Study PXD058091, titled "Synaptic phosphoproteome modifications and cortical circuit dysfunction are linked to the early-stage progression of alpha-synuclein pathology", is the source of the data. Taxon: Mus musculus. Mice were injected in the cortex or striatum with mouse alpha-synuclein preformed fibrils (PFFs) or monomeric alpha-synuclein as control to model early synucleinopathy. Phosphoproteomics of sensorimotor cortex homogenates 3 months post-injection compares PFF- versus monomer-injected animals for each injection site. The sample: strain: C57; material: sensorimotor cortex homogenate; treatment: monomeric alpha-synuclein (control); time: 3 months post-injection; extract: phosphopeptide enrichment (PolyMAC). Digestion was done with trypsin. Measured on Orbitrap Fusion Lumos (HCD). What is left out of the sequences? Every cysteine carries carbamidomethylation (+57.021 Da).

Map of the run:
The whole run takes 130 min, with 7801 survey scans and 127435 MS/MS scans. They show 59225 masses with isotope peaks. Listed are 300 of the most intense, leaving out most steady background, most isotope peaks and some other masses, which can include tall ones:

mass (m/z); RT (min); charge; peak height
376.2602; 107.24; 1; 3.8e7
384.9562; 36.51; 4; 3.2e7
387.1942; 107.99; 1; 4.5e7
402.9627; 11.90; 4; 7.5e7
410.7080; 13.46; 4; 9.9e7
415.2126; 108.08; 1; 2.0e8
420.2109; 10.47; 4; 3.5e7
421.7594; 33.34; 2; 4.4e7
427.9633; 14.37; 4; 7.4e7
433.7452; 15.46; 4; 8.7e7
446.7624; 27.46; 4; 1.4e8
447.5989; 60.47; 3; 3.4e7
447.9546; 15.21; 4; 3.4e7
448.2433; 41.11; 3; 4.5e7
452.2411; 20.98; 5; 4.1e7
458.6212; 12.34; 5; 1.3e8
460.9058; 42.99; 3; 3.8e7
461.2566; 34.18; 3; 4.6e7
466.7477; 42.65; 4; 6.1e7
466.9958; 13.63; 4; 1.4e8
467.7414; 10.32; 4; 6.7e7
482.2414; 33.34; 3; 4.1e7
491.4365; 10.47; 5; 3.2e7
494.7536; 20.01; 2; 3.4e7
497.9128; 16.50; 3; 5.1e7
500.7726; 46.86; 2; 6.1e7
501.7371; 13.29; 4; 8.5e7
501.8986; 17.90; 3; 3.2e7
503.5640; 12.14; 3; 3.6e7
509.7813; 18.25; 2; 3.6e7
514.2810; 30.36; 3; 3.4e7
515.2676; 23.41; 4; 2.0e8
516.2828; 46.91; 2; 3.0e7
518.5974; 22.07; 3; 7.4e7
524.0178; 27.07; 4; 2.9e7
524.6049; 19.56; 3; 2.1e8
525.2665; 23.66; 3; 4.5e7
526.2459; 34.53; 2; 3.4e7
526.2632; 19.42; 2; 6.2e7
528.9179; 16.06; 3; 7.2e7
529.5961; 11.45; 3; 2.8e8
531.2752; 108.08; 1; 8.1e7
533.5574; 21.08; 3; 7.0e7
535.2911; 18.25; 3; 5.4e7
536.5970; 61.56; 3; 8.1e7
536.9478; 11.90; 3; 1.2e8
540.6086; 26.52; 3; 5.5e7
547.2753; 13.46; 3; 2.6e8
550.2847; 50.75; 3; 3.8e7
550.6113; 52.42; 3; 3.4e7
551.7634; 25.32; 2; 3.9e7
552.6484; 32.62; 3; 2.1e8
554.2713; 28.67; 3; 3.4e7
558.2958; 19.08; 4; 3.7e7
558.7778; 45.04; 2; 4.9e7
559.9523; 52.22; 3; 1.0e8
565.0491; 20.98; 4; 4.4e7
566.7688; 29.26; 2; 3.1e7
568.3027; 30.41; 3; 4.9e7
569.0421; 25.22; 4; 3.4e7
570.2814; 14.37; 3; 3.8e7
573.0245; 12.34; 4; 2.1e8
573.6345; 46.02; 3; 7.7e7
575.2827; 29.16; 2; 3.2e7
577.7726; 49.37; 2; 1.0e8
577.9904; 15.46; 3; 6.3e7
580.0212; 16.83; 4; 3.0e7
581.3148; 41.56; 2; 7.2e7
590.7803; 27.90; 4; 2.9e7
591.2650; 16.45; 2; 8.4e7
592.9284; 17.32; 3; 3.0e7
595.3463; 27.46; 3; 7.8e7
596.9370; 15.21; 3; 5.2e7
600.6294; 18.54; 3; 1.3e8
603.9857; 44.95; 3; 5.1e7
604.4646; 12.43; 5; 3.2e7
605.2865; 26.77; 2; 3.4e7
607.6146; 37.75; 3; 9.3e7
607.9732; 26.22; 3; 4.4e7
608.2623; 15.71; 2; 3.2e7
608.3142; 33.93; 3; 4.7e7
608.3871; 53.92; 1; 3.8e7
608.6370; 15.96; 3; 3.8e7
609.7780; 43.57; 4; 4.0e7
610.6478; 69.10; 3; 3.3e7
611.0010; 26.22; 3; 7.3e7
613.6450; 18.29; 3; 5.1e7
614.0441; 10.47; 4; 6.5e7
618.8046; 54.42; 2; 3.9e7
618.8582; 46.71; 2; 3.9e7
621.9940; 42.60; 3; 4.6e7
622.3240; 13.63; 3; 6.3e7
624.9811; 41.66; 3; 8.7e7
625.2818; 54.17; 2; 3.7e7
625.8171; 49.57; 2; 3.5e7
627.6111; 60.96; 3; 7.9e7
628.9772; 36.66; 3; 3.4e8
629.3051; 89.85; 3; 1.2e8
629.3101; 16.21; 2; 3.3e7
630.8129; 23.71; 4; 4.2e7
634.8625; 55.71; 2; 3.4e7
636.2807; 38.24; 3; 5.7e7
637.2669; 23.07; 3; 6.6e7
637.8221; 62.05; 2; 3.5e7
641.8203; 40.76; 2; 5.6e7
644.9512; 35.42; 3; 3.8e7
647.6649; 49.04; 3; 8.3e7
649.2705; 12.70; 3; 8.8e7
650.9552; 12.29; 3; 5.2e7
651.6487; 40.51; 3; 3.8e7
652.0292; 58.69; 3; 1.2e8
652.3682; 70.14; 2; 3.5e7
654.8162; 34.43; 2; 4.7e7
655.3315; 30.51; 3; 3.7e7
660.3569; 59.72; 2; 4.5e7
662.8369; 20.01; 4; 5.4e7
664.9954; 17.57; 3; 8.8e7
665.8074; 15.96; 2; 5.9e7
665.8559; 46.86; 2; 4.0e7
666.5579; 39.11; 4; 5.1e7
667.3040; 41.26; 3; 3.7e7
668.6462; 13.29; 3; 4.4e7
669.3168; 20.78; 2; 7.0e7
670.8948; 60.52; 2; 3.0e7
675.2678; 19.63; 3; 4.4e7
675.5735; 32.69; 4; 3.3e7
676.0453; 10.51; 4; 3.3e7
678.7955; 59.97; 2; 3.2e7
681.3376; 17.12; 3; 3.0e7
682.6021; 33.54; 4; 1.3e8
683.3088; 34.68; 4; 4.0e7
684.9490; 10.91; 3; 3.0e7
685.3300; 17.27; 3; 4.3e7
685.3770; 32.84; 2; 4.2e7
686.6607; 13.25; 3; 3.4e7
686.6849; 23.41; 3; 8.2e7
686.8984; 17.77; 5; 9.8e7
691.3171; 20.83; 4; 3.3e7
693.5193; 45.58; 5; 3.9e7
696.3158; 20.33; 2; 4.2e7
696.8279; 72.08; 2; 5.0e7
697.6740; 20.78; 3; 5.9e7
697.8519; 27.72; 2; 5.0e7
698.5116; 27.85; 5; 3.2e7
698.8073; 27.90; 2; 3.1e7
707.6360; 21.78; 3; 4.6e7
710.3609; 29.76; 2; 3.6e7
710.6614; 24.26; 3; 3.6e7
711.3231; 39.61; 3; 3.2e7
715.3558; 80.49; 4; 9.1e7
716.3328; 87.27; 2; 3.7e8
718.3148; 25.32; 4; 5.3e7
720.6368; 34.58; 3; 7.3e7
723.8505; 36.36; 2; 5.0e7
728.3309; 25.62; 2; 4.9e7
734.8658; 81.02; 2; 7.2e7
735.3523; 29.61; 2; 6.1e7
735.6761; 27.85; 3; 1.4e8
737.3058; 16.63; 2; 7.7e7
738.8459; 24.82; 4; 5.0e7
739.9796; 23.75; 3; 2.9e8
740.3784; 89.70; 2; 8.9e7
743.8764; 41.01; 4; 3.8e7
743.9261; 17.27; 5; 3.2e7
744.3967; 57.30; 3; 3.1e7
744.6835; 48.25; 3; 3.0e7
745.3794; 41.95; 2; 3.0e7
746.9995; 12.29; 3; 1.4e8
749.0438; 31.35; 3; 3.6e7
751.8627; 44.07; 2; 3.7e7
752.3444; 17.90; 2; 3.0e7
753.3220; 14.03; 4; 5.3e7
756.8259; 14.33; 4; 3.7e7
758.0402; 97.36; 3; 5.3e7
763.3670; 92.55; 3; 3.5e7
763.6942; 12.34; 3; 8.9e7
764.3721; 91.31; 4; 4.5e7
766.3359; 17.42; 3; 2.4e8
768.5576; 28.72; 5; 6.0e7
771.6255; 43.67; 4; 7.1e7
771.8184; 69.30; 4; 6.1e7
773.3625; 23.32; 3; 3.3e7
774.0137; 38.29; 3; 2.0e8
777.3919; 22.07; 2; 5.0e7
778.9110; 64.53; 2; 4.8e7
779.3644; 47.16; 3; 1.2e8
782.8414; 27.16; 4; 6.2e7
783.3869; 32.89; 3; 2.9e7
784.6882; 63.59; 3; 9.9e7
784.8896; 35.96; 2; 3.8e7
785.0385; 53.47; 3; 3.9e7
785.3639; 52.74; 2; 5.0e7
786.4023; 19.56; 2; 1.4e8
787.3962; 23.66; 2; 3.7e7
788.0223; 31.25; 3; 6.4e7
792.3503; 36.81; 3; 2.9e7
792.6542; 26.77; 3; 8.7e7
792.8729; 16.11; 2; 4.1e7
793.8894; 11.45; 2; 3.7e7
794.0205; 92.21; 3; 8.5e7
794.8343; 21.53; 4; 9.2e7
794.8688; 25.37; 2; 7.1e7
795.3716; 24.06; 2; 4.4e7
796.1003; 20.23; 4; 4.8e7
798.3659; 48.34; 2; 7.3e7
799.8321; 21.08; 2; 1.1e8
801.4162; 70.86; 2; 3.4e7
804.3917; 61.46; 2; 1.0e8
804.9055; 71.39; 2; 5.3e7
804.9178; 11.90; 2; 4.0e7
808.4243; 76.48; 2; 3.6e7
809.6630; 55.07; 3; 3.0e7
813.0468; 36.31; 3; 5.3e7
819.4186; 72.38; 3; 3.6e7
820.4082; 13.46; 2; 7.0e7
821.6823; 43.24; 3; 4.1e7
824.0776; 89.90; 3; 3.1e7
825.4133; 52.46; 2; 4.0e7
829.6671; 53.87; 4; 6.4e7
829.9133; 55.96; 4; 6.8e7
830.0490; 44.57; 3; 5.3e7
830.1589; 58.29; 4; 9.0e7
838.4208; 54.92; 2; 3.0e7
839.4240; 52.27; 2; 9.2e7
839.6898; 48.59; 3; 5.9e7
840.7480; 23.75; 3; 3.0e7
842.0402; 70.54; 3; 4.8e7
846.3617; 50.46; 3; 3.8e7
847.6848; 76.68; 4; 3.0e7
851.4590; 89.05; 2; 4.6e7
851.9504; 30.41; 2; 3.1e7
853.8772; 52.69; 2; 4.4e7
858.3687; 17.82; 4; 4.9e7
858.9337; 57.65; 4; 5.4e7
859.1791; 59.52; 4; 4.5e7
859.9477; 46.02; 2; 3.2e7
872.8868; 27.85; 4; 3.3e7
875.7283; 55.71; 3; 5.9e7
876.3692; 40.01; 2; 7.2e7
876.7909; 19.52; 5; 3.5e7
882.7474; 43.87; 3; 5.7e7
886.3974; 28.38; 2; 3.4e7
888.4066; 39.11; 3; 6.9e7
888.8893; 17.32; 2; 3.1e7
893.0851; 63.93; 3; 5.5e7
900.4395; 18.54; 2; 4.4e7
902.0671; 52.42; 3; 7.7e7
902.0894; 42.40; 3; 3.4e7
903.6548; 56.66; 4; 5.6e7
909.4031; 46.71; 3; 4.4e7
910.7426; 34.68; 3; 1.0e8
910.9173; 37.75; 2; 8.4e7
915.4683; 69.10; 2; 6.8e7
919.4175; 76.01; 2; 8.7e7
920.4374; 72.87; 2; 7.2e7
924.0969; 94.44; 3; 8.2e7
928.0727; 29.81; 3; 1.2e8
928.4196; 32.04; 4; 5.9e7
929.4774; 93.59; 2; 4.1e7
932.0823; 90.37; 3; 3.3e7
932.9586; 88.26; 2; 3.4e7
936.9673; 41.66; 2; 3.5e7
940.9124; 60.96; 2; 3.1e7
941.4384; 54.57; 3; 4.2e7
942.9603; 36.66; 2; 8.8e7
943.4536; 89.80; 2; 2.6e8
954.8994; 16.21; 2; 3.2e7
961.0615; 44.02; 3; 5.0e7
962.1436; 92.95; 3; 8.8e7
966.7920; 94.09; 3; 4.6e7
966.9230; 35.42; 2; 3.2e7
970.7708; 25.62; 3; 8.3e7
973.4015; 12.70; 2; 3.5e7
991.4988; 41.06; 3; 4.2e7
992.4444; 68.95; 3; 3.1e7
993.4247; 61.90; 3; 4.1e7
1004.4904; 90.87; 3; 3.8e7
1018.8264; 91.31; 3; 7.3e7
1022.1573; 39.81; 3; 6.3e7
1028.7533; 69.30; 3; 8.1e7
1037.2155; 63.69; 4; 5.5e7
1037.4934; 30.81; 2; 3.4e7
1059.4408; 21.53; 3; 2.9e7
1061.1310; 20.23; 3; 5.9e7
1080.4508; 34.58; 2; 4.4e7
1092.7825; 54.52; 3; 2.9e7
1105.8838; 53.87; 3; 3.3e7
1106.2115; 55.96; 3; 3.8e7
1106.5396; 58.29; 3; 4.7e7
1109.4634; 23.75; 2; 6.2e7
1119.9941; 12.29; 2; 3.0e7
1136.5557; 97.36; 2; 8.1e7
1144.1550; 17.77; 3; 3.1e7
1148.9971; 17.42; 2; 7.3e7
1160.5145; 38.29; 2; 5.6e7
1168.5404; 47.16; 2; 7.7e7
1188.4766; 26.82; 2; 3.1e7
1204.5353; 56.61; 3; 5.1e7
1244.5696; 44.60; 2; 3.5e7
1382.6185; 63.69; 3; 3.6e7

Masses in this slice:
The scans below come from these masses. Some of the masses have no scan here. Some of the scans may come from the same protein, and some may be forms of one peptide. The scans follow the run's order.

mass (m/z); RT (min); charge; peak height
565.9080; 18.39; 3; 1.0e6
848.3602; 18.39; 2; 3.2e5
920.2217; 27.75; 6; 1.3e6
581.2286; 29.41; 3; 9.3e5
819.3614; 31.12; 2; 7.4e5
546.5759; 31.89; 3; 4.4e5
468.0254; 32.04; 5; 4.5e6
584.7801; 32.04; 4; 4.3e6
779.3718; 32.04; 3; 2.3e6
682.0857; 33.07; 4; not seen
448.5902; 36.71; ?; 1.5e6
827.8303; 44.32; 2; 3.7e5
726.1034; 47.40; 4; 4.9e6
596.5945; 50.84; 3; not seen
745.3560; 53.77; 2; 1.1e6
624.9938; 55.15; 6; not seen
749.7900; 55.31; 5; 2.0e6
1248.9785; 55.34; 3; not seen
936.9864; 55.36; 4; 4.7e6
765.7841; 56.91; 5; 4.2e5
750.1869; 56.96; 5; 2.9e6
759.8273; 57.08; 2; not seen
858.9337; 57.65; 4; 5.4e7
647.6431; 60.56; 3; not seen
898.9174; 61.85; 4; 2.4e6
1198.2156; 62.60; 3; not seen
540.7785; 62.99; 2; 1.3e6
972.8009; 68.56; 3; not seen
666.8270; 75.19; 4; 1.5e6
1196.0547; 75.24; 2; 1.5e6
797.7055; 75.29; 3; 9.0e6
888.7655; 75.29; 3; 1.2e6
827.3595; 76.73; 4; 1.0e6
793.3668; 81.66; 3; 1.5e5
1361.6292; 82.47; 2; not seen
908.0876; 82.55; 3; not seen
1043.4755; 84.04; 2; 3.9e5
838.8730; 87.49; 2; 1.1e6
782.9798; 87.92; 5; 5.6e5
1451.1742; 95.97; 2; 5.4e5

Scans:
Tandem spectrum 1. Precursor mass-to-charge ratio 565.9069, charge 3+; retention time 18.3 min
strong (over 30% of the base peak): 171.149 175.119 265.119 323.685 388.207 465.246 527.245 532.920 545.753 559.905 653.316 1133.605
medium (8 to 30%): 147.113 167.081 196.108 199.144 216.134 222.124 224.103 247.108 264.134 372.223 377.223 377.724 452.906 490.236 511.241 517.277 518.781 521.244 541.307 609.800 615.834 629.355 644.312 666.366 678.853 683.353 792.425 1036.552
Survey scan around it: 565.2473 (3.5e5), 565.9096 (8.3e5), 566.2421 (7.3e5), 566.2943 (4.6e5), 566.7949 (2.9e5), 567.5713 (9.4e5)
Proposed peptide: EYSKS[+79.9663]MDESRLDR, probability 99%
Source protein: Ras/Rap GTPase-activating protein SynGAP (Syngap1, F6SEU4)
Annotated peaks:
  175.119 y1
  265.119 a2
  323.685 y5^2
  388.207 y6^2
  490.236 b4-H2O
  511.241 y8^2
  545.753 y9-H3PO4^2
  559.905 p-H2O^3
  609.800 y10-H3PO4^2
  653.316 y11-H3PO4^2

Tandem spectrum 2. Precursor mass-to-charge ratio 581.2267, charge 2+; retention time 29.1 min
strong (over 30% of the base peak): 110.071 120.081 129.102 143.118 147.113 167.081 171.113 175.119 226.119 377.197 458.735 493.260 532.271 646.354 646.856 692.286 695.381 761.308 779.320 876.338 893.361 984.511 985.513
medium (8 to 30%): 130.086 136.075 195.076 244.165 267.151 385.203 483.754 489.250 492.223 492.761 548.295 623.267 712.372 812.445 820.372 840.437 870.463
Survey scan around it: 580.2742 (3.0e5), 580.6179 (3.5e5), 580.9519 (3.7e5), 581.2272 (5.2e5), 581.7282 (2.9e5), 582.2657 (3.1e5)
Proposed peptide: GLNSS[+79.9663]MDMAR, probability 95%
Source protein: Ras/Rap GTPase-activating protein SynGAP (Syngap1, F6SEU4)
Annotated peaks:
  143.118 a2
  171.113 b2
  175.119 y1
  377.197 y3
  492.223 y4
  623.267 y5
  692.286 y6-H3PO4
  779.320 y7-H3PO4
  893.361 y8-H3PO4

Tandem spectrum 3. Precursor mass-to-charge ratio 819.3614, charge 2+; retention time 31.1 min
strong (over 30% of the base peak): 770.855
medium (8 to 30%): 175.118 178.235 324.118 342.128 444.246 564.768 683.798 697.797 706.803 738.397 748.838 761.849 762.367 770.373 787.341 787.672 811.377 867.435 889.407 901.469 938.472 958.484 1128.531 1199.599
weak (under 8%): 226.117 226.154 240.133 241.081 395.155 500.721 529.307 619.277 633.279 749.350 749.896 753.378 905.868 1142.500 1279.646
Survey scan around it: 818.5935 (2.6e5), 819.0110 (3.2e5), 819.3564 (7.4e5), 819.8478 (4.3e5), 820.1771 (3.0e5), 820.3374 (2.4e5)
Proposed peptide: CT[+79.9663]ASSLAEHQANLR, probability 45%; alternatively CTAS[+79.9663]SLAEHQANLR, probability 30%; alternatively CTASS[+79.9663]LAEHQANLR, probability 15%
Source protein: Ras/Rap GTPase-activating protein SynGAP (Syngap1, F6SEU4)
Annotated peaks for the leading candidate:
  175.118 y1
  738.397 y6
  770.373 p-H3PO4^2
  867.435 y7
  938.472 y8
  1279.646 y12-NH3

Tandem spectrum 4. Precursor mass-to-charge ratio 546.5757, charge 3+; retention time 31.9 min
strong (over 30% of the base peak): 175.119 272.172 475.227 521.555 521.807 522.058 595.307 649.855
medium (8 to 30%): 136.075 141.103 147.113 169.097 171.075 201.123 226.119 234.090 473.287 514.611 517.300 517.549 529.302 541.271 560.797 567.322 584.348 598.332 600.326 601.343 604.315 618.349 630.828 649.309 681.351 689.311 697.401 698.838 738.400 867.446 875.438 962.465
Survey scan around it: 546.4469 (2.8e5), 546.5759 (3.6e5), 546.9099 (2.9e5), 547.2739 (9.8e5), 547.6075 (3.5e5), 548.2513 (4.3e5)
Proposed peptide: CTASS[+79.9663]LAEHQANLR, probability 90%; alternatively CTAS[+79.9663]SLAEHQANLR, probability 10%
Source protein: Ras/Rap GTPase-activating protein SynGAP (Syngap1, F6SEU4)
Annotated peaks for the leading candidate:
  175.119 y1
  234.090 a2
  473.287 y4
  560.797 y10-H3PO4^2
  601.343 y5
  604.315 y11-H3PO4^2
  738.400 y6
  867.446 y7

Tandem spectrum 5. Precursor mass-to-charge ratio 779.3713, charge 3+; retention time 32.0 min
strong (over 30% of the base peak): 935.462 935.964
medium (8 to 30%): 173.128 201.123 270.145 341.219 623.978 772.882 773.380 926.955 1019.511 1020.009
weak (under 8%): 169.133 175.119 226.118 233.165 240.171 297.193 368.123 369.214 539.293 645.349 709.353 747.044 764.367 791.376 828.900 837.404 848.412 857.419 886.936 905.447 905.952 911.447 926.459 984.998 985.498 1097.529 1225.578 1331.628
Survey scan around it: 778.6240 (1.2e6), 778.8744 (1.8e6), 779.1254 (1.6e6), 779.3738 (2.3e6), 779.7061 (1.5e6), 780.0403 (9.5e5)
Proposed peptide: TVS[+79.9663]VPVEGRPHGEHEYHLGR, probability 99%
Source protein: Ras/Rap GTPase-activating protein SynGAP (Syngap1, F6SEU4)
Annotated peaks:
  173.128 a2
  175.119 y1
  201.123 b2
  270.145 b3-H3PO4
  368.123 b3
  369.214 b4-H3PO4
  539.293 PVEGR internal
  645.349 y5
  764.367 y13-NH3^2
  772.882 y13^2
  773.380 y13^2+i
  837.404 y14^2
  886.936 y15^2
  911.447 y7
  926.459 y16-H2O^2
  926.955 y16-NH3^2
  935.462 y16^2
  935.964 y16^2+i
  984.998 y17^2
  985.498 y17^2+i
  1019.511 y18-H3PO4^2
  1020.009 y18-H3PO4^2+i
  1097.529 y9
  1331.628 y11

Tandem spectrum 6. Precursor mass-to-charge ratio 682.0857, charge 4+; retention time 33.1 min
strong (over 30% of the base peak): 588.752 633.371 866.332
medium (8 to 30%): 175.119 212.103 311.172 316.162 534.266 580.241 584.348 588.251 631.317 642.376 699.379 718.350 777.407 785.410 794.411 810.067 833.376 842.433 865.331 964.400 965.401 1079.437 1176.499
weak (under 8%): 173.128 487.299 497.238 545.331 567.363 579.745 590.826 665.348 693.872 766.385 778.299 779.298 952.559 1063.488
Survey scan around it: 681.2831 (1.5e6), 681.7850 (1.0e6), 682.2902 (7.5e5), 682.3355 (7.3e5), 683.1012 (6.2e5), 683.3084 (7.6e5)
Proposed peptide: QQSLSKEGS[+79.9663]IGGSGGSGGGGGGGLKPSITK, probability 15%; alternatively QQSLS[+79.9663]KEGSIGGSGGSGGGGGGGLKPSITK, probability 15%; alternatively QQS[+79.9663]LSKEGSIGGSGGSGGGGGGGLKPSITK, probability 15%; alternatively QQSLSKEGSIGGS[+79.9663]GGSGGGGGGGLKPSITK, probability 10%
Source protein: Ras/Rap GTPase-activating protein SynGAP (Syngap1, F6SEU4), if the peptide is right
Annotated peaks for the leading candidate:
  316.162 a3
  545.331 y5
  665.348 y16^2
  693.872 y17^2
  785.410 y20-H2O^2
  794.411 y20^2
  842.433 y21-NH3^2

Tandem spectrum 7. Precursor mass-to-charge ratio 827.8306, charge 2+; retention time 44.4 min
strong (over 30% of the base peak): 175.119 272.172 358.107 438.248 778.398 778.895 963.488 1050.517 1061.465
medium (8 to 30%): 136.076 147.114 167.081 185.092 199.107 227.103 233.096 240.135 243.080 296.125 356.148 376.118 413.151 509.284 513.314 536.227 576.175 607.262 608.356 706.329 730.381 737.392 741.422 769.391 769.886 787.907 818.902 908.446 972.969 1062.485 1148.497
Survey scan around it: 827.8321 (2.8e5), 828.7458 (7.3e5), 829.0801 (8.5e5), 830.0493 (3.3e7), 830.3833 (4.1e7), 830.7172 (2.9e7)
Proposed peptide: EMDMSPEEVAPS[+79.9663]PR, probability 99%
Source protein: E3 ubiquitin-protein ligase TRIM32 (Trim32, Q8CH72)
Annotated peaks:
  167.081 SP-H2O internal
  175.119 y1
  185.092 SP internal
  199.107 PE-CO internal
  227.103 PE internal
  233.096 a2
  243.080 b2-H2O
  272.172 y2
  356.148 PEE internal
  358.107 b3-H2O
  376.118 b3
  438.248 y4-H3PO4
  509.284 y5-H3PO4
  536.227 y4
  576.175 b5-H2O
  607.262 y5
  608.356 y6-H3PO4
  706.329 y6
  737.392 y7-H3PO4
  963.488 y9-H3PO4
  1050.517 y10-H3PO4
  1061.465 y9
  1148.497 y10

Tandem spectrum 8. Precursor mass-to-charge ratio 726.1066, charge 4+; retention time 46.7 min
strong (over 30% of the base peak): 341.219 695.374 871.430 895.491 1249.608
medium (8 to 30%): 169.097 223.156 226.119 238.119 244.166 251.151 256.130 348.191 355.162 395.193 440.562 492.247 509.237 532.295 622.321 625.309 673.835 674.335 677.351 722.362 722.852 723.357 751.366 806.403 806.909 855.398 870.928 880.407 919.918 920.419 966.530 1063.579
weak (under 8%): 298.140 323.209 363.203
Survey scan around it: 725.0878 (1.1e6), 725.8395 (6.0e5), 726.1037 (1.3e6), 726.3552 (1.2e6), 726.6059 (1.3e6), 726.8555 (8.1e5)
Proposed peptide: HLEELEEKSAT[+79.9663]PPPAEPASLPQEPPK, probability 60%; alternatively HLEELEEKS[+79.9663]ATPPPAEPASLPQEPPK, probability 40%
Source protein: Ras GTPase-activating protein-binding protein 2 (G3bp2, Q3U931)
Annotated peaks for the leading candidate:
  169.097 PA internal
  223.156 a2
  226.119 PQ internal
  238.119 PAS-H2O internal
  244.166 y2
  251.151 b2
  256.130 PAS internal
  298.140 PAE internal
  323.209 y3-H2O
  341.219 y3
  348.191 y6^2
  355.162 PQE internal
  363.203 PPPA internal
  395.193 PPAE internal
  492.247 PPPAE internal
  509.237 b4
  532.295 y10^2
  622.321 b5
  625.309 b11-H3PO4^2
  673.835 b12-H3PO4^2
  674.335 b12-H3PO4^2+i
  695.374 y6
  722.362 b13-H3PO4^2
  751.366 b6
  806.403 b15-H3PO4^2
  806.909 b15-H3PO4^2+i
  855.398 b15^2
  870.928 b16-H3PO4^2
  871.430 b16-H3PO4^2+i
  880.407 b7
  895.491 y8
  919.918 b16^2
  920.419 b16^2+i
  966.530 y9
  1063.579 y10
  1249.608 b11-H3PO4

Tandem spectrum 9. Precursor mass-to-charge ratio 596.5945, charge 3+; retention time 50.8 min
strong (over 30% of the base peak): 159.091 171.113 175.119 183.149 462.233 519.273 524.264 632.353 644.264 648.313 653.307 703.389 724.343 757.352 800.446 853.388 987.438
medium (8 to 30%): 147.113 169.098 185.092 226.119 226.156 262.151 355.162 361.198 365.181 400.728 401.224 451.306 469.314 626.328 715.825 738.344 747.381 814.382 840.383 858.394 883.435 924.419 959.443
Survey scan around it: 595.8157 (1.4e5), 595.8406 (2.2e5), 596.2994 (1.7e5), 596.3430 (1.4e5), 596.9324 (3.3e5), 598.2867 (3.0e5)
Proposed peptide: VAAPSSS[+79.9663]PSAEAEYWR, probability 55%; alternatively VAAPSS[+79.9663]SPSAEAEYWR, probability 15%; alternatively VAAPS[+79.9663]SSPSAEAEYWR, probability 15%; alternatively VAAPSSSPS[+79.9663]AEAEYWR, probability 10%
Source protein: Brefeldin A-inhibited guanine nucleotide-exchange protein 3 (Arfgef3, Q3UGY8)
Annotated peaks for the leading candidate:
  159.091 immonium W
  171.113 b2
  175.119 y1
  361.198 y2
  524.264 y3
  653.307 y4
  724.343 y5
  853.388 y6
  924.419 y7
Probable co-eluting peptide: AGDREDITEPAICALR (3+, m/z 596.30): y4 519.273, y5 632.353, b6 644.264, y6 703.389, b7 757.352, y7 800.446, b8 858.394, b9 987.438

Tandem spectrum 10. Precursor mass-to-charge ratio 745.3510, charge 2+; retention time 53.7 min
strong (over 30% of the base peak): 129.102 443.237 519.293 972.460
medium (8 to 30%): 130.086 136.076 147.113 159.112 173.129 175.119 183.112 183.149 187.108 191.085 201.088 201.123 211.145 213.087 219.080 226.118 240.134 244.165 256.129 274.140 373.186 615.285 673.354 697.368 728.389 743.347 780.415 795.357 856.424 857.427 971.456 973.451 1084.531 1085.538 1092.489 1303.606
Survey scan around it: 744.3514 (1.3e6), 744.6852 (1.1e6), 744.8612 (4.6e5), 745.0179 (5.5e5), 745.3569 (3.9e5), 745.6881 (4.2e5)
Proposed peptide: SVSMLDLQGDGPGGR as its M+1 isotope, probability 30%
Source protein: Ras/Rap GTPase-activating protein SynGAP (Syngap1, F6SEU4), if the peptide is right
Annotated peaks:
  159.112 a2
  175.119 y1
  187.108 b2
  256.129 b3-H2O
  274.140 b3
  443.237 y5
  615.285 y7
  743.347 y8
  856.424 y9
  857.427 y9+i
  971.456 y10
  972.460 y10+i
  1084.531 y11
  1085.538 y11+i

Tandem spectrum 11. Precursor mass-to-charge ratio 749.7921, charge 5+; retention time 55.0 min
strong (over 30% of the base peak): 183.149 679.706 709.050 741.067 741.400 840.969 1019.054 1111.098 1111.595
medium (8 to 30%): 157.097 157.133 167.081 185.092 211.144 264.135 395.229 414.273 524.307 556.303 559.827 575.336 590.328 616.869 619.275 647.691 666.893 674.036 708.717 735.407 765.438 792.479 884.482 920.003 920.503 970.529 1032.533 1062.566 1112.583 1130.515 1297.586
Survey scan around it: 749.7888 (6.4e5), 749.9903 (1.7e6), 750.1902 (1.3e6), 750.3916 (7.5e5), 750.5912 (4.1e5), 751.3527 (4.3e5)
Proposed peptide: IAKTPS[+79.9663]PPEEPSPLPSPTASPNHTLAPASPAPVRPR, probability 85%
Source protein: Amphiphysin (Amph, Q7TQF7)
Annotated peaks:
  157.097 PS-CO internal
  157.133 a2
  167.081 PS-H2O internal
  183.149 PL-CO internal
  185.092 PS internal
  211.144 PL internal
  395.229 PSPL internal
  414.273 b4
  524.307 y10^2
  559.827 y11^2
  666.893 y13^2
  679.706 y20^3
  708.717 y21^3
  709.050 y21^3+i
  741.067 y22^3
  741.400 y22^3+i
  792.479 y7
  840.969 y16^2
  884.482 y17^2
  920.003 y18^2
  920.503 y18^2+i
  970.529 y19^2
  1019.054 y20^2
  1032.533 b10-H3PO4
  1062.566 y21^2
  1111.098 y22^2
  1111.595 y22^2+i
  1130.515 b10

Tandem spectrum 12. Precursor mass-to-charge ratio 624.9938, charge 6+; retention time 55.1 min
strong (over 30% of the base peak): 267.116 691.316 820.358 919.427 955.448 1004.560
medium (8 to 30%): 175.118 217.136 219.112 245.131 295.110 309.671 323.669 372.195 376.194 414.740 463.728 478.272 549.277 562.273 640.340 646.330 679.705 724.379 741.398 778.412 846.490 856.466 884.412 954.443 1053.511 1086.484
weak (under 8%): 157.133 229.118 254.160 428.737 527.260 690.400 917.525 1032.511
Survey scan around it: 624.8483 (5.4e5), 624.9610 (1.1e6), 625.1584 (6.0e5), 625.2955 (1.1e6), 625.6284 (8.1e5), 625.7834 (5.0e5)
Proposed peptide: IAKTPS[+79.9663]PPEEPSPLPSPTASPNHTLAPASPAPVRPR, probability 20%; alternatively IAKT[+79.9663]PSPPEEPSPLPSPTASPNHTLAPASPAPVRPR, probability 15%; alternatively IAKTPSPPEEPSPLPS[+79.9663]PTASPNHTLAPASPAPVRPR, probability 5%; alternatively IAKTPSPPEEPS[+79.9663]PLPSPTASPNHTLAPASPAPVRPR, probability 5%
Source protein: Amphiphysin (Amph, Q7TQF7), if the peptide is right
Annotated peaks for the leading candidate:
  157.133 a2
  175.118 y1
  254.160 y2-H2O
  679.705 y20^3
Probable co-eluting peptide: MLSAGVTETVLK (2+, m/z 624.85): b2 245.131, y6 690.400, y8 846.490, y9 917.525, y10 1004.560

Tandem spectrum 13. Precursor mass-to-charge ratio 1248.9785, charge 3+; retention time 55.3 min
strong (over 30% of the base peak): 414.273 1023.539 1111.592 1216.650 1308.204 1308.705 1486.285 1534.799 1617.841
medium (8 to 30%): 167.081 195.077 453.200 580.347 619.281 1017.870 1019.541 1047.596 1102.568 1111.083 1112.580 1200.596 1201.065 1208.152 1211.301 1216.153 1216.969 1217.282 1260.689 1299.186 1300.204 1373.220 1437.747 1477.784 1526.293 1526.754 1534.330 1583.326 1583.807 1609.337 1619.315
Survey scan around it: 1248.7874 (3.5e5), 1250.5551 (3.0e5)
Proposed peptide: IAKTPS[+79.9663]PPEEPSPLPSPTASPNHTLAPASPAPVRPR, probability 50%; alternatively IAKT[+79.9663]PSPPEEPSPLPSPTASPNHTLAPASPAPVRPR, probability 5%
Source protein: Amphiphysin (Amph, Q7TQF7), if the peptide is right
Annotated peaks for the leading candidate:
  414.273 b4
  580.347 b6-H3PO4
  1047.596 y10
  1102.568 y22-NH3^2
  1111.083 y22^2
  1216.153 y24^2
  1299.186 y26-H2O^2
  1308.204 y26^2
  1308.705 y26^2+i
  1534.330 y30^2

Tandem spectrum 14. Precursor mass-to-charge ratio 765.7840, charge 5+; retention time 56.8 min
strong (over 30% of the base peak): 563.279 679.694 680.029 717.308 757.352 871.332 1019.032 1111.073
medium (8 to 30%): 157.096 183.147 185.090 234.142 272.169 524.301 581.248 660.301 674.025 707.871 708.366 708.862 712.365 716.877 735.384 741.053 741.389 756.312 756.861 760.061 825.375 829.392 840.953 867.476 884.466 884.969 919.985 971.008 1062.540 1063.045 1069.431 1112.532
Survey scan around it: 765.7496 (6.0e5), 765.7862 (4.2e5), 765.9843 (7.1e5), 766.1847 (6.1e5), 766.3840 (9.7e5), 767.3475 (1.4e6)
Relative to scan 11, this peptide measures about 79.96 Da heavier. The peaks in common include that scan's y10^2, y16^2, y17^2, y18^2, y20^2, y20^3, y22^2 and y22^3.
Proposed peptide: IAKT[+79.9663]PS[+79.9663]PPEEPSPLPSPTASPNHTLAPASPAPVRPR, probability 50%; alternatively IAKT[+79.9663]PSPPEEPS[+79.9663]PLPSPTASPNHTLAPASPAPVRPR, probability 5%
Source protein: Amphiphysin (Amph, Q7TQF7), if the peptide is right
Annotated peaks for the leading candidate:
  272.169 y2
  524.301 y10^2
  660.301 b6-H3PO4
  679.694 y20^3
  680.029 y20^3+i
  741.053 y22^3
  741.389 y22^3+i
  757.352 b7-H3PO4
  840.953 y16^2
  884.466 y17^2
  884.969 y17^2+i
  919.985 y18^2
  1019.032 y20^2
  1062.540 y21^2
  1063.045 y21^2+i
  1111.073 y22^2

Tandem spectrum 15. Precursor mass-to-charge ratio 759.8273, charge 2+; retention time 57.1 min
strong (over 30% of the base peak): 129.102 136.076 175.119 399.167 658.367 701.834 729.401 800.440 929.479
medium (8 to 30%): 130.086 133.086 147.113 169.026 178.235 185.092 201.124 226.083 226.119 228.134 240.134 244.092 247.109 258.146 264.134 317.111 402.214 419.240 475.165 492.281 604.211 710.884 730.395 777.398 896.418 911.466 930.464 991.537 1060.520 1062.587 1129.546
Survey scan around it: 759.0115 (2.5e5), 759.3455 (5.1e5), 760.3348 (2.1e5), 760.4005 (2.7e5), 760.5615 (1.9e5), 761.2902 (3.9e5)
Proposed peptide: QYS[+79.9663]MEAAPAAPFR, probability 95%; alternatively QY[+79.9663]SMEAAPAAPFR, probability 5%
Source protein: Ras/Rap GTPase-activating protein SynGAP (Syngap1, F6SEU4)
Annotated peaks for the leading candidate:
  136.076 immonium Y
  175.119 y1
  240.134 AAP internal
  264.134 a2
  402.214 y3-NH3
  419.240 y3
  658.367 y6
  729.401 y7
  800.440 y8
  911.466 y9-H2O
  929.479 y9
  1060.520 y10
  1129.546 y11-H3PO4

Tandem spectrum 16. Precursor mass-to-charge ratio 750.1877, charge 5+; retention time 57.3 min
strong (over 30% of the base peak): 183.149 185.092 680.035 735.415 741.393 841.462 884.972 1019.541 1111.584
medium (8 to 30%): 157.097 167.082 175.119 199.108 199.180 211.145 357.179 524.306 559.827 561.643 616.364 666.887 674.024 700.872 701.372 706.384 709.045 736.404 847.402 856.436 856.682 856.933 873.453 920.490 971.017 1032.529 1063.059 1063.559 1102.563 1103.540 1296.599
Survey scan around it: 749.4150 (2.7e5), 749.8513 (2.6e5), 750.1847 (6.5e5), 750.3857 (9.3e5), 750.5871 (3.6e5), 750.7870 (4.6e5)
Proposed peptide: IAKTPSPPEEPSPLPSPT[+79.9663]ASPN[+0.9840]HTLAPASPAPVRPR as its M+1 isotope, probability 80%
Source protein: Amphiphysin (Amph, Q7TQF7), if the peptide is right
Annotated peaks:
  175.119 y1
  524.306 y10^2
  559.827 y11^2
  616.364 y12^2
  666.887 y13^2
  735.415 y14^2
  841.462 y16^2
  884.972 y17^2
  920.490 y18^2
  1032.529 b10-H2O
  1102.563 y22-H3PO4^2

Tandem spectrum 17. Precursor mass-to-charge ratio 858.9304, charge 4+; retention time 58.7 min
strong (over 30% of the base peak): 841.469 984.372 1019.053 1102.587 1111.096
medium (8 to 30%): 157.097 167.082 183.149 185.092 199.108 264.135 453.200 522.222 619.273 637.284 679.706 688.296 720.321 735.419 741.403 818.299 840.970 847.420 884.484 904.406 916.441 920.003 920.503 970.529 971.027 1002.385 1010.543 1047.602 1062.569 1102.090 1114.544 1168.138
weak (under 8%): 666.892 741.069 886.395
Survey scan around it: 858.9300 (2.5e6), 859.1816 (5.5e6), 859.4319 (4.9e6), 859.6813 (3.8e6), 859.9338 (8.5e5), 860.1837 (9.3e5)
Relative to scan 11, the neutral mass is about 312.23 Da lighter. The peaks in common include that scan's y17^2, y18^2, y19^2, y20^2, y20^3, y21^2, y22^2 and y22^3. Shifted by that mass: that scan's b10 to 818.299 (b7 here).
Proposed peptide: TPS[+79.9663]PPEEPSPLPSPTASPNHTLAPASPAPVRPR, probability 80%; alternatively T[+79.9663]PSPPEEPSPLPSPTASPNHTLAPASPAPVRPR, probability 5%
Source protein: Amphiphysin (Amph, Q7TQF7)
Annotated peaks for the leading candidate:
  157.097 PS-CO internal
  167.082 PS-H2O internal
  185.092 PS internal
  199.108 b2
  453.200 PPEE internal
  637.284 PPEEPS internal
  666.892 y13^2
  679.706 y20^3
  720.321 b7-H3PO4
  735.419 y14^2
  741.069 y22^3
  741.403 y22^3+i
  818.299 b7
  840.970 y16^2
  841.469 y16^2+i
  884.484 y17^2
  904.406 b9-H3PO4
  920.003 y18^2
  920.503 y18^2+i
  970.529 y19^2
  971.027 y19^2+i
  984.372 b9-H2O
  1002.385 b9
  1010.543 y20-NH3^2
  1019.053 y20^2
  1047.602 y10
  1062.569 y21^2
  1102.090 y22-H2O^2
  1102.587 y22-NH3^2
  1111.096 y22^2
  1114.544 b11-H3PO4

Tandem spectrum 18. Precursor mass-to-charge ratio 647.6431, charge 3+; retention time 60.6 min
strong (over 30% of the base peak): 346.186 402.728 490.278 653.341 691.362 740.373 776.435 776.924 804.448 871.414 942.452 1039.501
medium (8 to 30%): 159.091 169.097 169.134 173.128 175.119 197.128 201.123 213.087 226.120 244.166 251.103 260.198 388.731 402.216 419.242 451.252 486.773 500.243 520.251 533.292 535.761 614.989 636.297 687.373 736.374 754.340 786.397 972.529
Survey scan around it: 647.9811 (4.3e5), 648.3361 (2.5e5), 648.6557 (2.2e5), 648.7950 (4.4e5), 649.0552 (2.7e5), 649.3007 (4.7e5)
Proposed peptide: ASIHRGS[+79.9663]IPAMSYAPFR, probability 80%; alternatively AS[+79.9663]IHRGSIPAMSYAPFR, probability 10%
Source protein: Ras/Rap GTPase-activating protein SynGAP (Syngap1, F6SEU4)
Annotated peaks for the leading candidate:
  169.097 PA internal
  173.128 SI-CO internal
  175.119 y1
  201.123 SI internal
  244.166 a3
  251.103 SY internal
  346.186 b7-H3PO4^2
  402.216 y3-NH3
  402.728 b8-H3PO4^2
  419.242 y3
  451.252 b9-H3PO4^2
  486.773 b10-H3PO4^2
  490.278 y4
  500.243 b9^2
  520.251 y9^2
  535.761 b10^2
  614.989 p-H3PO4^3
  653.341 y5
  691.362 b7-H3PO4
  740.373 y6
  786.397 y14-H3PO4^2
  804.448 b8-H3PO4
  871.414 y7
  942.452 y8
  972.529 b10-H3PO4
  1039.501 y9

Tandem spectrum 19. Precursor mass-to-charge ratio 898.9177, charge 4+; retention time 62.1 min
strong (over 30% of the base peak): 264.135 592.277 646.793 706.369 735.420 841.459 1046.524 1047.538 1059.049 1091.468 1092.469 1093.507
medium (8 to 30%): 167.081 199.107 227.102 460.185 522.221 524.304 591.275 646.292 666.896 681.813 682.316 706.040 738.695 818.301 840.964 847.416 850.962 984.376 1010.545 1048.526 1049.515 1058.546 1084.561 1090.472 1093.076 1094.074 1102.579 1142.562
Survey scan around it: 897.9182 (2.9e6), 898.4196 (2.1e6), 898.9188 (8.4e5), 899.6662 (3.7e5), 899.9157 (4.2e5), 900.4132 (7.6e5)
Proposed peptide: TPS[+79.9663]PPEEPS[+79.9663]PLPSPTAS[+79.9663]PNHTLAPASPAPVRPR, probability 40%; alternatively TPS[+79.9663]PPEEPSPLPS[+79.9663]PTAS[+79.9663]PNHTLAPASPAPVRPR, probability 20%; alternatively TPS[+79.9663]PPEEPS[+79.9663]PLPS[+79.9663]PTASPNHTLAPASPAPVRPR, probability 10%
Source protein: Amphiphysin (Amph, Q7TQF7), if the peptide is right
Annotated peaks for the leading candidate:
  199.107 b2
  524.304 y10^2
  591.275 b6-H3PO4
  666.896 y13^2
  706.369 y20^3
  735.420 y14^2
  818.301 b7
  840.964 y16^2
  841.459 y16^2+i
  984.376 b9-H3PO4
  1059.049 y20^2
  1142.562 y22-NH3^2

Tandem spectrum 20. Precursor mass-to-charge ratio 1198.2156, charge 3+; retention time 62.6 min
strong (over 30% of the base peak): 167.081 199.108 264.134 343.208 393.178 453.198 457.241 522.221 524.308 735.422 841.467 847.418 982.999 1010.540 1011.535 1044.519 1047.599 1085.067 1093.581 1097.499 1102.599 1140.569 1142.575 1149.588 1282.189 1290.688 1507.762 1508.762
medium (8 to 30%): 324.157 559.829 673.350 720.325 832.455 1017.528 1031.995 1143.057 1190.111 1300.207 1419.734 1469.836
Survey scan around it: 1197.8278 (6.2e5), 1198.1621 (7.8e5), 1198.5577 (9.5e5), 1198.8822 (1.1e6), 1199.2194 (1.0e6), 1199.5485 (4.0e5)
Proposed peptide: TPS[+79.9663]PPEEPS[+79.9663]PLPS[+79.9663]PTASPNHTLAPASPAPVRPR, probability 15%; alternatively TPS[+79.9663]PPEEPS[+79.9663]PLPSPTAS[+79.9663]PNHTLAPASPAPVRPR, probability 10%; alternatively TPS[+79.9663]PPEEPSPLPS[+79.9663]PTAS[+79.9663]PNHTLAPASPAPVRPR, probability 10%
Source protein: Amphiphysin (Amph, Q7TQF7), if the peptide is right
Annotated peaks for the leading candidate:
  199.108 b2
  324.157 PPE internal
  453.198 PPEE internal
  524.308 y10^2
  559.829 y11^2
  720.325 b7-H3PO4
  735.422 y14^2
  832.455 y16-NH3^2
  1010.540 y20-NH3^2
  1047.599 y10
  1142.575 y22-NH3^2
  1469.836 y14

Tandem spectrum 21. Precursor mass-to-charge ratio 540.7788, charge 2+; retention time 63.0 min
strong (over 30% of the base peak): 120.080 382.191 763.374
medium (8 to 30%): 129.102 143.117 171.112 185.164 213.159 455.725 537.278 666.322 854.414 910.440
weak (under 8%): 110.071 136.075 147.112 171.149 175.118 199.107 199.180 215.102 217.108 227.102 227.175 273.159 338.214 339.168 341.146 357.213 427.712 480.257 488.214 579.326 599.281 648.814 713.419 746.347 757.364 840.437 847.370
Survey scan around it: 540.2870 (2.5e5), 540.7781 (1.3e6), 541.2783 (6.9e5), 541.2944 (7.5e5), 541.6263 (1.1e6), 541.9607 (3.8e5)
Proposed peptide: GLFPENFTR, probability 99%
Source protein: Amphiphysin (Amph, Q7TQF7)
Annotated peaks:
  120.080 immonium F
  143.117 a2
  171.112 b2
  175.118 y1
  199.107 PE-CO internal
  227.102 PE internal
  341.146 PEN internal
  382.191 y6^2
  455.725 y7^2
  488.214 FPEN internal
  537.278 y4
  666.322 y5
  746.347 y6-NH3
  763.374 y6
  910.440 y7

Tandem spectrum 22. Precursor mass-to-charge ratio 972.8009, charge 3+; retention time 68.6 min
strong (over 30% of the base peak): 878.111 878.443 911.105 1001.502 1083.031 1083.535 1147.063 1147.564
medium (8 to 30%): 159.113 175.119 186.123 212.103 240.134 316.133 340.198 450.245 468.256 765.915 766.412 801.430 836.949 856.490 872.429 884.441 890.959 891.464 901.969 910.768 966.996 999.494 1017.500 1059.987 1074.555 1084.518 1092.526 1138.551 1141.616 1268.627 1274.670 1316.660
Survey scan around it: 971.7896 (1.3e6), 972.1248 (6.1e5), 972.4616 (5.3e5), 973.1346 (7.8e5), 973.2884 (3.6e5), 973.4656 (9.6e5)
Proposed peptide: SVPGGKQYS[+79.9663]MEAAPAAPFRPSQGFLSR, probability 90%
Source protein: Ras/Rap GTPase-activating protein SynGAP (Syngap1, F6SEU4)
Annotated peaks:
  159.113 a2
  175.119 y1
  212.103 PGG internal
  240.134 AAP internal
  340.198 PGGK internal
  468.256 PGGKQ internal
  765.915 y14^2
  766.412 y14^2+i
  801.430 y15^2
  836.949 y16^2
  891.464 y8
  910.768 y25^3
  911.105 y25^3+i
  966.996 y18^2
  1001.502 y19-H3PO4^2
  1083.031 y20-H3PO4^2
  1083.535 y20-H3PO4^2+i
  1147.063 y21-H3PO4^2
  1147.564 y21-H3PO4^2+i
  1274.670 y11-NH3
  1316.660 y25-H3PO4^2

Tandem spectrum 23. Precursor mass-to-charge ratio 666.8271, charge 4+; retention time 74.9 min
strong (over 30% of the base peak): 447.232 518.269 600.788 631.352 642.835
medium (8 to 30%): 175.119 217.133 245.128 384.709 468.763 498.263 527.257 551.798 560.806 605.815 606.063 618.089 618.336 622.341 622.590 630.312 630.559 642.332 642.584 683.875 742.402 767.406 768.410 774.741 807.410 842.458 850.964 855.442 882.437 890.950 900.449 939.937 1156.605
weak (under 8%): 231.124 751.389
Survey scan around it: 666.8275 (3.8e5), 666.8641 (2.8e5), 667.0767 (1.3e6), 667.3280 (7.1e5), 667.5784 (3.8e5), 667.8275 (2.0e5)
Proposed peptide: FPAAARPRS[+79.9663]PS[+79.9663]PISTLSHLAGSAGR, probability 90%
Source protein: Metabotropic glutamate receptor 5 (Grm5, Q3UVX5)
Annotated peaks:
  175.119 y1
  217.133 a2
  245.128 b2
  384.709 y8^2
  447.232 y5
  468.763 b9-H3PO4^2
  518.269 y6
  600.788 b11-H3PO4^2
  631.352 y7
  642.332 p-H3PO4^4
  642.584 p-H3PO4^4+i
  642.835 p-H3PO4^4+2i
  683.875 y14^2
  751.389 y8-NH3
  768.410 y8
  855.442 y9
  939.937 b17-H2O^2
  1156.605 y12

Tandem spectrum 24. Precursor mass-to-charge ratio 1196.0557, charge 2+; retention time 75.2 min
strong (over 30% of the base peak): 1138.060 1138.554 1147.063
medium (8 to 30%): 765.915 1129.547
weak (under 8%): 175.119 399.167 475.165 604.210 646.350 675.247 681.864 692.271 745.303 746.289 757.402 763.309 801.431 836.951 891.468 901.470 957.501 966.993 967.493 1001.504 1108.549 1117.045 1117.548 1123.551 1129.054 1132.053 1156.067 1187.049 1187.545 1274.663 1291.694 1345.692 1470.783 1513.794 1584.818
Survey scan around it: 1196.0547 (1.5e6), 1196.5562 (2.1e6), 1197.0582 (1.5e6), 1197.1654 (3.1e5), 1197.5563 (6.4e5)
Relative to scan 22, the neutral mass is about 525.28 Da lighter. Recurring here: that scan's y1, y8, y14^2, y15^2, y16^2 and y18^2.
Proposed peptide: QYS[+79.9663]MEAAPAAPFRPSQGFLSR, probability 99%
Source protein: Ras/Rap GTPase-activating protein SynGAP (Syngap1, F6SEU4)
Annotated peaks:
  175.119 y1
  646.350 y11^2
  681.864 y12^2
  692.271 b6-H3PO4
  757.402 y14-NH3^2
  763.309 b7-H3PO4
  765.915 y14^2
  801.431 y15^2
  836.951 y16^2
  891.468 y8
  901.470 y17^2
  966.993 y18^2
  967.493 y18^2+i
  1001.504 y19-H3PO4^2
  1147.063 p-H3PO4^2
  1187.049 p-H2O^2
  1187.545 p-NH3^2
  1274.663 y11-NH3
  1291.694 y11
  1345.692 y12-NH3
  1513.794 y14-NH3
  1584.818 y15-NH3

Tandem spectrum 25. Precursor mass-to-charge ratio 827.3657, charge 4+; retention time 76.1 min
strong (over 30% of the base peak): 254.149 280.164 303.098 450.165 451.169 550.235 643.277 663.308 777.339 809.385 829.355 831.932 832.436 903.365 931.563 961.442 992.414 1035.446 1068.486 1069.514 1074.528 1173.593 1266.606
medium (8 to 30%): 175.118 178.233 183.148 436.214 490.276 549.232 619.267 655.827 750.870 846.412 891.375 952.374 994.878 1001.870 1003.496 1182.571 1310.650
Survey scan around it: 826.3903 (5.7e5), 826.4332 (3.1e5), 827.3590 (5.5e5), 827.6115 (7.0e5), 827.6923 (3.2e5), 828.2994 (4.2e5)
Proposed peptide: HFTEQWYPVT[+79.9663]LPTGSGGSGGMGSGGGGGSGGGSGGK as its M+1 isotope, probability 25%; alternatively HFTEQWYPVTLPTGS[+79.9663]GGSGGMGSGGGGGSGGGSGGK as its M+1 isotope, probability 10%; alternatively HFTEQWYPVTLPTGSGGS[+79.9663]GGMGSGGGGGSGGGSGGK as its M+1 isotope, probability 10%; alternatively HFTEQWYPVTLPT[+79.9663]GSGGSGGMGSGGGGGSGGGSGGK as its M+1 isotope, probability 10%
Source protein: Ras/Rap GTPase-activating protein SynGAP (Syngap1, F6SEU4), if the peptide is right
Annotated peaks for the leading candidate:
  643.277 b5
  777.339 y11
  829.355 b6
  891.375 y13
  903.365 y25-H2O^2
  992.414 b7

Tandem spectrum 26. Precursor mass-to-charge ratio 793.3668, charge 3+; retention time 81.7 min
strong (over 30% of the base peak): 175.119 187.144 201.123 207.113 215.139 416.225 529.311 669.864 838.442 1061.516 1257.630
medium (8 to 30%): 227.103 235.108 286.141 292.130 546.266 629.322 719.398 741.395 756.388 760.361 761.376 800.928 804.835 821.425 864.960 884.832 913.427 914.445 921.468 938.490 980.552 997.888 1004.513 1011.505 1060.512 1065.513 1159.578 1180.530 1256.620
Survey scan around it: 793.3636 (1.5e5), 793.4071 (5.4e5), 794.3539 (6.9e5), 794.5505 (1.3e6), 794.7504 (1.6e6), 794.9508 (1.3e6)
Proposed peptide: SFGSGTELGHWVTT[+79.9663]PPDIPGSR, probability 70%; alternatively SFGSGTELGHWVT[+79.9663]TPPDIPGSR, probability 15%
Source protein: Mitochondrial outer membrane protein SLC25A46 (Slc25a46, Q9CQS4)
Annotated peaks for the leading candidate:
  175.119 y1
  207.113 a2
  235.108 b2
  292.130 b3
  416.225 y4
  529.311 y5
  741.395 y7
  838.442 y8

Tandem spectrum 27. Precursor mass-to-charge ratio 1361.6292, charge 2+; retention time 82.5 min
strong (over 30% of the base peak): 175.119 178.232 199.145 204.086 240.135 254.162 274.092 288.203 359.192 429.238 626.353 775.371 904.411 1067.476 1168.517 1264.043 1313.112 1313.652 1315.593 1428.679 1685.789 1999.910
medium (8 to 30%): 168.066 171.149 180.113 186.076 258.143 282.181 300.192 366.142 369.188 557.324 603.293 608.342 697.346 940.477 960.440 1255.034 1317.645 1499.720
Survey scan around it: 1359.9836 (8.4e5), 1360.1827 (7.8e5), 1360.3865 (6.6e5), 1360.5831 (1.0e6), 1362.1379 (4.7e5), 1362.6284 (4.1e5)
Proposed peptide: VVTEKS[+79.9663]PTDWALFTYEGNSNDIR, probability 95%
Source protein: Drebrin-like protein (Dbnl, Q62418)
Annotated peaks:
  171.149 a2
  175.119 y1
  199.145 b2
  240.135 EK-H2O internal
  258.143 EK internal
  282.181 b3-H2O
  288.203 y2
  300.192 b3
  359.192 TEK internal
  429.238 b4
  557.324 b5
  626.353 b6-H3PO4
  775.371 y7
  904.411 y8
  1067.476 y9
  1168.517 y10
  1315.593 y11
  1428.679 y12
  1499.720 y13
  1685.789 y14

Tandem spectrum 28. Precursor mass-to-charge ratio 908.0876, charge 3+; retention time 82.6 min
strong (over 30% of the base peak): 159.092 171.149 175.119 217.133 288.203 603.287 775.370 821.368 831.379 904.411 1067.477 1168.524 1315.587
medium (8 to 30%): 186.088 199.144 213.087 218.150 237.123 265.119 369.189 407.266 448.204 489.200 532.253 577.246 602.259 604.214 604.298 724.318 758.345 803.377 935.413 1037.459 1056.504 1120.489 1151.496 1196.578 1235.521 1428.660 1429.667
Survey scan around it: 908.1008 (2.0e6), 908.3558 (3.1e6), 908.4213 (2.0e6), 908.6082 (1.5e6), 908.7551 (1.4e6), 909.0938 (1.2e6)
Same neutral mass as scan 27, in a different charge state and at about the same time. Shared peaks include that scan's y1, y2, y7, y8, y9, y10, y11 and y12.
Proposed peptide: VVTEKS[+79.9663]PTDWALFTYEGNSNDIR, probability 75%; alternatively VVT[+79.9663]EKSPTDWALFTYEGNSNDIR, probability 15%
Source protein: Drebrin-like protein (Dbnl, Q62418)
Annotated peaks for the leading candidate:
  159.092 immonium W
  171.149 a2
  175.119 y1
  199.144 b2
  237.123 TY-CO internal
  265.119 TY internal
  288.203 y2
  604.298 y5
  724.318 b6
  758.345 y7-NH3
  775.370 y7
  803.377 b7-H2O
  821.368 b7
  904.411 y8
  1037.459 b9
  1067.477 y9
  1151.496 y10-NH3
  1168.524 y10
  1196.578 b11-H3PO4
  1315.587 y11
  1428.660 y12
  1429.667 y12+i

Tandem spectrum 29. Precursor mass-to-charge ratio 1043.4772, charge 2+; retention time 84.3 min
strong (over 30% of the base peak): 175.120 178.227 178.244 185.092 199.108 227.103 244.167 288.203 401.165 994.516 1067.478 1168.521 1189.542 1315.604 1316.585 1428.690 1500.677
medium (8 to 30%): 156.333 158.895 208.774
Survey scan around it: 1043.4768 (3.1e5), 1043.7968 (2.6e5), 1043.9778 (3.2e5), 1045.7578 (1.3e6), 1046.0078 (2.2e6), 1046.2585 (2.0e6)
Against scan 27, the neutral mass is about 636.30 Da lighter. The peaks in common include scan 27's y1, y2, y9, y10, y11 and y12.
Proposed peptide: SPTDWALFTYEGNSNDIR, probability 90%
Source protein: Drebrin-like protein (Dbnl, Q62418)
Annotated peaks:
  175.120 y1
  185.092 b2
  199.108 PT internal
  288.203 y2
  401.165 b4
  1067.478 y9
  1168.521 y10
  1315.604 y11
  1428.690 y12

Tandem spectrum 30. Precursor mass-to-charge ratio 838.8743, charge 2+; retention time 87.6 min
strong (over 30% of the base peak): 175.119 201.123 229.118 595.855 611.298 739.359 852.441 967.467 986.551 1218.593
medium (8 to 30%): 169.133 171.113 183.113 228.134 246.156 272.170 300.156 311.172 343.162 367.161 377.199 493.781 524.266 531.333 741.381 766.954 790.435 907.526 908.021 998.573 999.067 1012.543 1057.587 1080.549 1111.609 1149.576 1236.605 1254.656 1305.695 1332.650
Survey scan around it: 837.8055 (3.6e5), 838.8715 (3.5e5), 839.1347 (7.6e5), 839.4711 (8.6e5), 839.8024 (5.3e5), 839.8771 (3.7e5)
Proposed peptide: DLNSS[+79.9663]IDLQSFMAR, probability 85%; alternatively DLNS[+79.9663]SIDLQSFMAR, probability 15%
Source protein: Ras/Rap GTPase-activating protein SynGAP (Syngap1, F6SEU4)
Annotated peaks for the leading candidate:
  175.119 y1
  201.123 a2
  228.134 LN internal
  229.118 b2
  246.156 y2
  343.162 b3
  377.199 y3
  524.266 y4
  611.298 y5
  739.359 y6
  852.441 y7
  967.467 y8
  1080.549 y9
  1149.576 y10-H3PO4
  1236.605 y11-H3PO4

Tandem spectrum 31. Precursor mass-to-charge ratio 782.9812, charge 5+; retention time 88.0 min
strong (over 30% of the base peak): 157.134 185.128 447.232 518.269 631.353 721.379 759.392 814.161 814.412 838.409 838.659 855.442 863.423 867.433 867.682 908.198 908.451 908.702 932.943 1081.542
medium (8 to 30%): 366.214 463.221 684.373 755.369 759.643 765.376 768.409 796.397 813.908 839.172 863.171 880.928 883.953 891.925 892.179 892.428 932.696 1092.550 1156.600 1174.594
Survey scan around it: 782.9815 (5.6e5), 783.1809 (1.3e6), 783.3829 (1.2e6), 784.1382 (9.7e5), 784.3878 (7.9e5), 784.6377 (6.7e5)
Proposed peptide: ALYDVAEAEERFPAAARPRS[+79.9663]PS[+79.9663]PISTLSHLAGSAGR, probability 50%
Source protein: Metabotropic glutamate receptor 5 (Grm5, Q3UVX5), if the peptide is right
Annotated peaks:
  157.134 a2
  185.128 b2
  447.232 y5
  463.221 b4
  518.269 y6
  631.353 y7
  768.409 y8
  838.409 y9-NH3
  855.442 y9
  1156.600 y12

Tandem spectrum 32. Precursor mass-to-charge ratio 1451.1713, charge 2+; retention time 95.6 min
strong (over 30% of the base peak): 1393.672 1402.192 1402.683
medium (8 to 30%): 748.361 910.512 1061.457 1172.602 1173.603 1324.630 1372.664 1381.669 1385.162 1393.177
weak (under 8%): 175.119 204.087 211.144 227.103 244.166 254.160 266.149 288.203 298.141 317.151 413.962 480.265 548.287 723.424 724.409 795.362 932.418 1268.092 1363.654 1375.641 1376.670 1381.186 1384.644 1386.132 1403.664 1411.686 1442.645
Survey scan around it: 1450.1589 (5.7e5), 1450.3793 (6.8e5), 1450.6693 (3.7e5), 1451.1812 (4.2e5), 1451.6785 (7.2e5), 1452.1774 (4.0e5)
Proposed peptide: RPLFLAPDFDRWLDES[+79.9663]DAEMELR, probability 90%
Source protein: Very-long-chain (3R)-3-hydroxyacyl-CoA dehydratase 3 (Hacd3, Q8K2C9)
Annotated peaks:
  175.119 y1
  254.160 b2
  288.203 y2
  548.287 y4
  748.361 y6
  910.512 b8
  932.418 y8-H3PO4
  1061.457 y9-H3PO4
  1172.602 b10
  1173.603 b10+i
  1402.192 p-H3PO4^2
  1402.683 p-H3PO4^2+i
  1442.645 p-NH3^2

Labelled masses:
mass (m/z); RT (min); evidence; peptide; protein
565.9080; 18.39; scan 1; EYSKS[+79.9663]MDESRLDR; Syngap1
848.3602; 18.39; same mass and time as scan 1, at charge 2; EYSKS[+79.9663]MDESRLDR; Syngap1
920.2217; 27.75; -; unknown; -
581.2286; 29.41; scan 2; GLNSS[+79.9663]MDMAR; Syngap1
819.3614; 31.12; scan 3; CT[+79.9663]ASSLAEHQANLR (site uncertain); Syngap1
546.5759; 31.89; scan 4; CTASS[+79.9663]LAEHQANLR (site uncertain); Syngap1
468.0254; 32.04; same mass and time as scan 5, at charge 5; TVS[+79.9663]VPVEGRPHGEHEYHLGR; Syngap1
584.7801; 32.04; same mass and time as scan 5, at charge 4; TVS[+79.9663]VPVEGRPHGEHEYHLGR; Syngap1
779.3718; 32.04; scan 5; TVS[+79.9663]VPVEGRPHGEHEYHLGR; Syngap1
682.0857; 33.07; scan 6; QQSLSKEGS[+79.9663]IGGSGGSGGGGGGGLKPSITK (only a guess); Syngap1, if the peptide is right
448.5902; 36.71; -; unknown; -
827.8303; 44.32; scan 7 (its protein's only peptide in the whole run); EMDMSPEEVAPS[+79.9663]PR; Trim32 (rests on one peptide)
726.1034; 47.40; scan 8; HLEELEEKSAT[+79.9663]PPPAEPASLPQEPPK (site uncertain); G3bp2
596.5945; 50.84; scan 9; VAAPSSS[+79.9663]PSAEAEYWR (site uncertain); Arfgef3
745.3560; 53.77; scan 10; SVSMLDLQGDGPGGR as its M+1 isotope (only a guess); Syngap1, if the peptide is right
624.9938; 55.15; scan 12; IAKTPS[+79.9663]PPEEPSPLPSPTASPNHTLAPASPAPVRPR (only a guess); Amph, if the peptide is right
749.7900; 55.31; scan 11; IAKTPS[+79.9663]PPEEPSPLPSPTASPNHTLAPASPAPVRPR; Amph
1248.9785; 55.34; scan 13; IAKTPS[+79.9663]PPEEPSPLPSPTASPNHTLAPASPAPVRPR (only a guess); Amph, if the peptide is right
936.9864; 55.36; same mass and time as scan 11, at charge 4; IAKTPS[+79.9663]PPEEPSPLPSPTASPNHTLAPASPAPVRPR; Amph
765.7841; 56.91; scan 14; IAKT[+79.9663]PS[+79.9663]PPEEPSPLPSPTASPNHTLAPASPAPVRPR (uncertain); Amph, if the peptide is right
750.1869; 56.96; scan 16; IAKTPSPPEEPSPLPSPT[+79.9663]ASPN[+0.9840]HTLAPASPAPVRPR as its M+1 isotope (uncertain); Amph, if the peptide is right
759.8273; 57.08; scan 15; QYS[+79.9663]MEAAPAAPFR (site uncertain); Syngap1
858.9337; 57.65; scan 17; TPS[+79.9663]PPEEPSPLPSPTASPNHTLAPASPAPVRPR (site uncertain); Amph
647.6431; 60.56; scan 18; ASIHRGS[+79.9663]IPAMSYAPFR (site uncertain); Syngap1
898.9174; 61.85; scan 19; TPS[+79.9663]PPEEPS[+79.9663]PLPSPTAS[+79.9663]PNHTLAPASPAPVRPR (only a guess); Amph, if the peptide is right
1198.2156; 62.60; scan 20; TPS[+79.9663]PPEEPS[+79.9663]PLPS[+79.9663]PTASPNHTLAPASPAPVRPR (only a guess); Amph, if the peptide is right
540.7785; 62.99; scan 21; GLFPENFTR; Amph
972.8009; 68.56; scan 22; SVPGGKQYS[+79.9663]MEAAPAAPFRPSQGFLSR; Syngap1
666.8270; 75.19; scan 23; FPAAARPRS[+79.9663]PS[+79.9663]PISTLSHLAGSAGR; Grm5
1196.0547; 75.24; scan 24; QYS[+79.9663]MEAAPAAPFRPSQGFLSR; Syngap1
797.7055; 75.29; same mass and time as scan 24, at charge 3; QYS[+79.9663]MEAAPAAPFRPSQGFLSR; Syngap1
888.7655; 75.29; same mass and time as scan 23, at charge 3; FPAAARPRS[+79.9663]PS[+79.9663]PISTLSHLAGSAGR; Grm5
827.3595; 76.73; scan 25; HFTEQWYPVT[+79.9663]LPTGSGGSGGMGSGGGGGSGGGSGGK as its M+1 isotope (only a guess); Syngap1, if the peptide is right
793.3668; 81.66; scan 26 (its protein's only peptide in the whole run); SFGSGTELGHWVTT[+79.9663]PPDIPGSR (site uncertain); Slc25a46 (rests on one peptide)
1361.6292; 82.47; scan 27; VVTEKS[+79.9663]PTDWALFTYEGNSNDIR; Dbnl
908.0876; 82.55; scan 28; VVTEKS[+79.9663]PTDWALFTYEGNSNDIR (site uncertain); Dbnl
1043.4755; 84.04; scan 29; SPTDWALFTYEGNSNDIR; Dbnl
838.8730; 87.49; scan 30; DLNSS[+79.9663]IDLQSFMAR (site uncertain); Syngap1
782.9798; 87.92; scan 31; ALYDVAEAEERFPAAARPRS[+79.9663]PS[+79.9663]PISTLSHLAGSAGR (only a guess); Grm5, if the peptide is right
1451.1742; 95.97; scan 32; RPLFLAPDFDRWLDES[+79.9663]DAEMELR; Hacd3

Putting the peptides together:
- Scans 1, 2, 3, 4, 5, 15, 18, 22, 24 and 30: 9 peptides of Ras/Rap GTPase-activating protein SynGAP (Syngap1, F6SEU4). These scans cover residues 6-22, 85-104, 109-135, 531-544, 762-785 and 1179-1191 of its 1340 residues. Scans 6, 10 and 25 may belong here too.
- Scans 11, 17 and 21: 3 peptides of Amphiphysin (Amph, Q7TQF7). These scans cover residues 257-292 and 675-683 of its 686 residues. Scans 12, 13, 14, 16, 19 and 20 may belong here too.
- Scans 27, 28 and 29: 2 peptides of Drebrin-like protein (Dbnl, Q62418). These scans cover residues 19-41 of its 436 residues.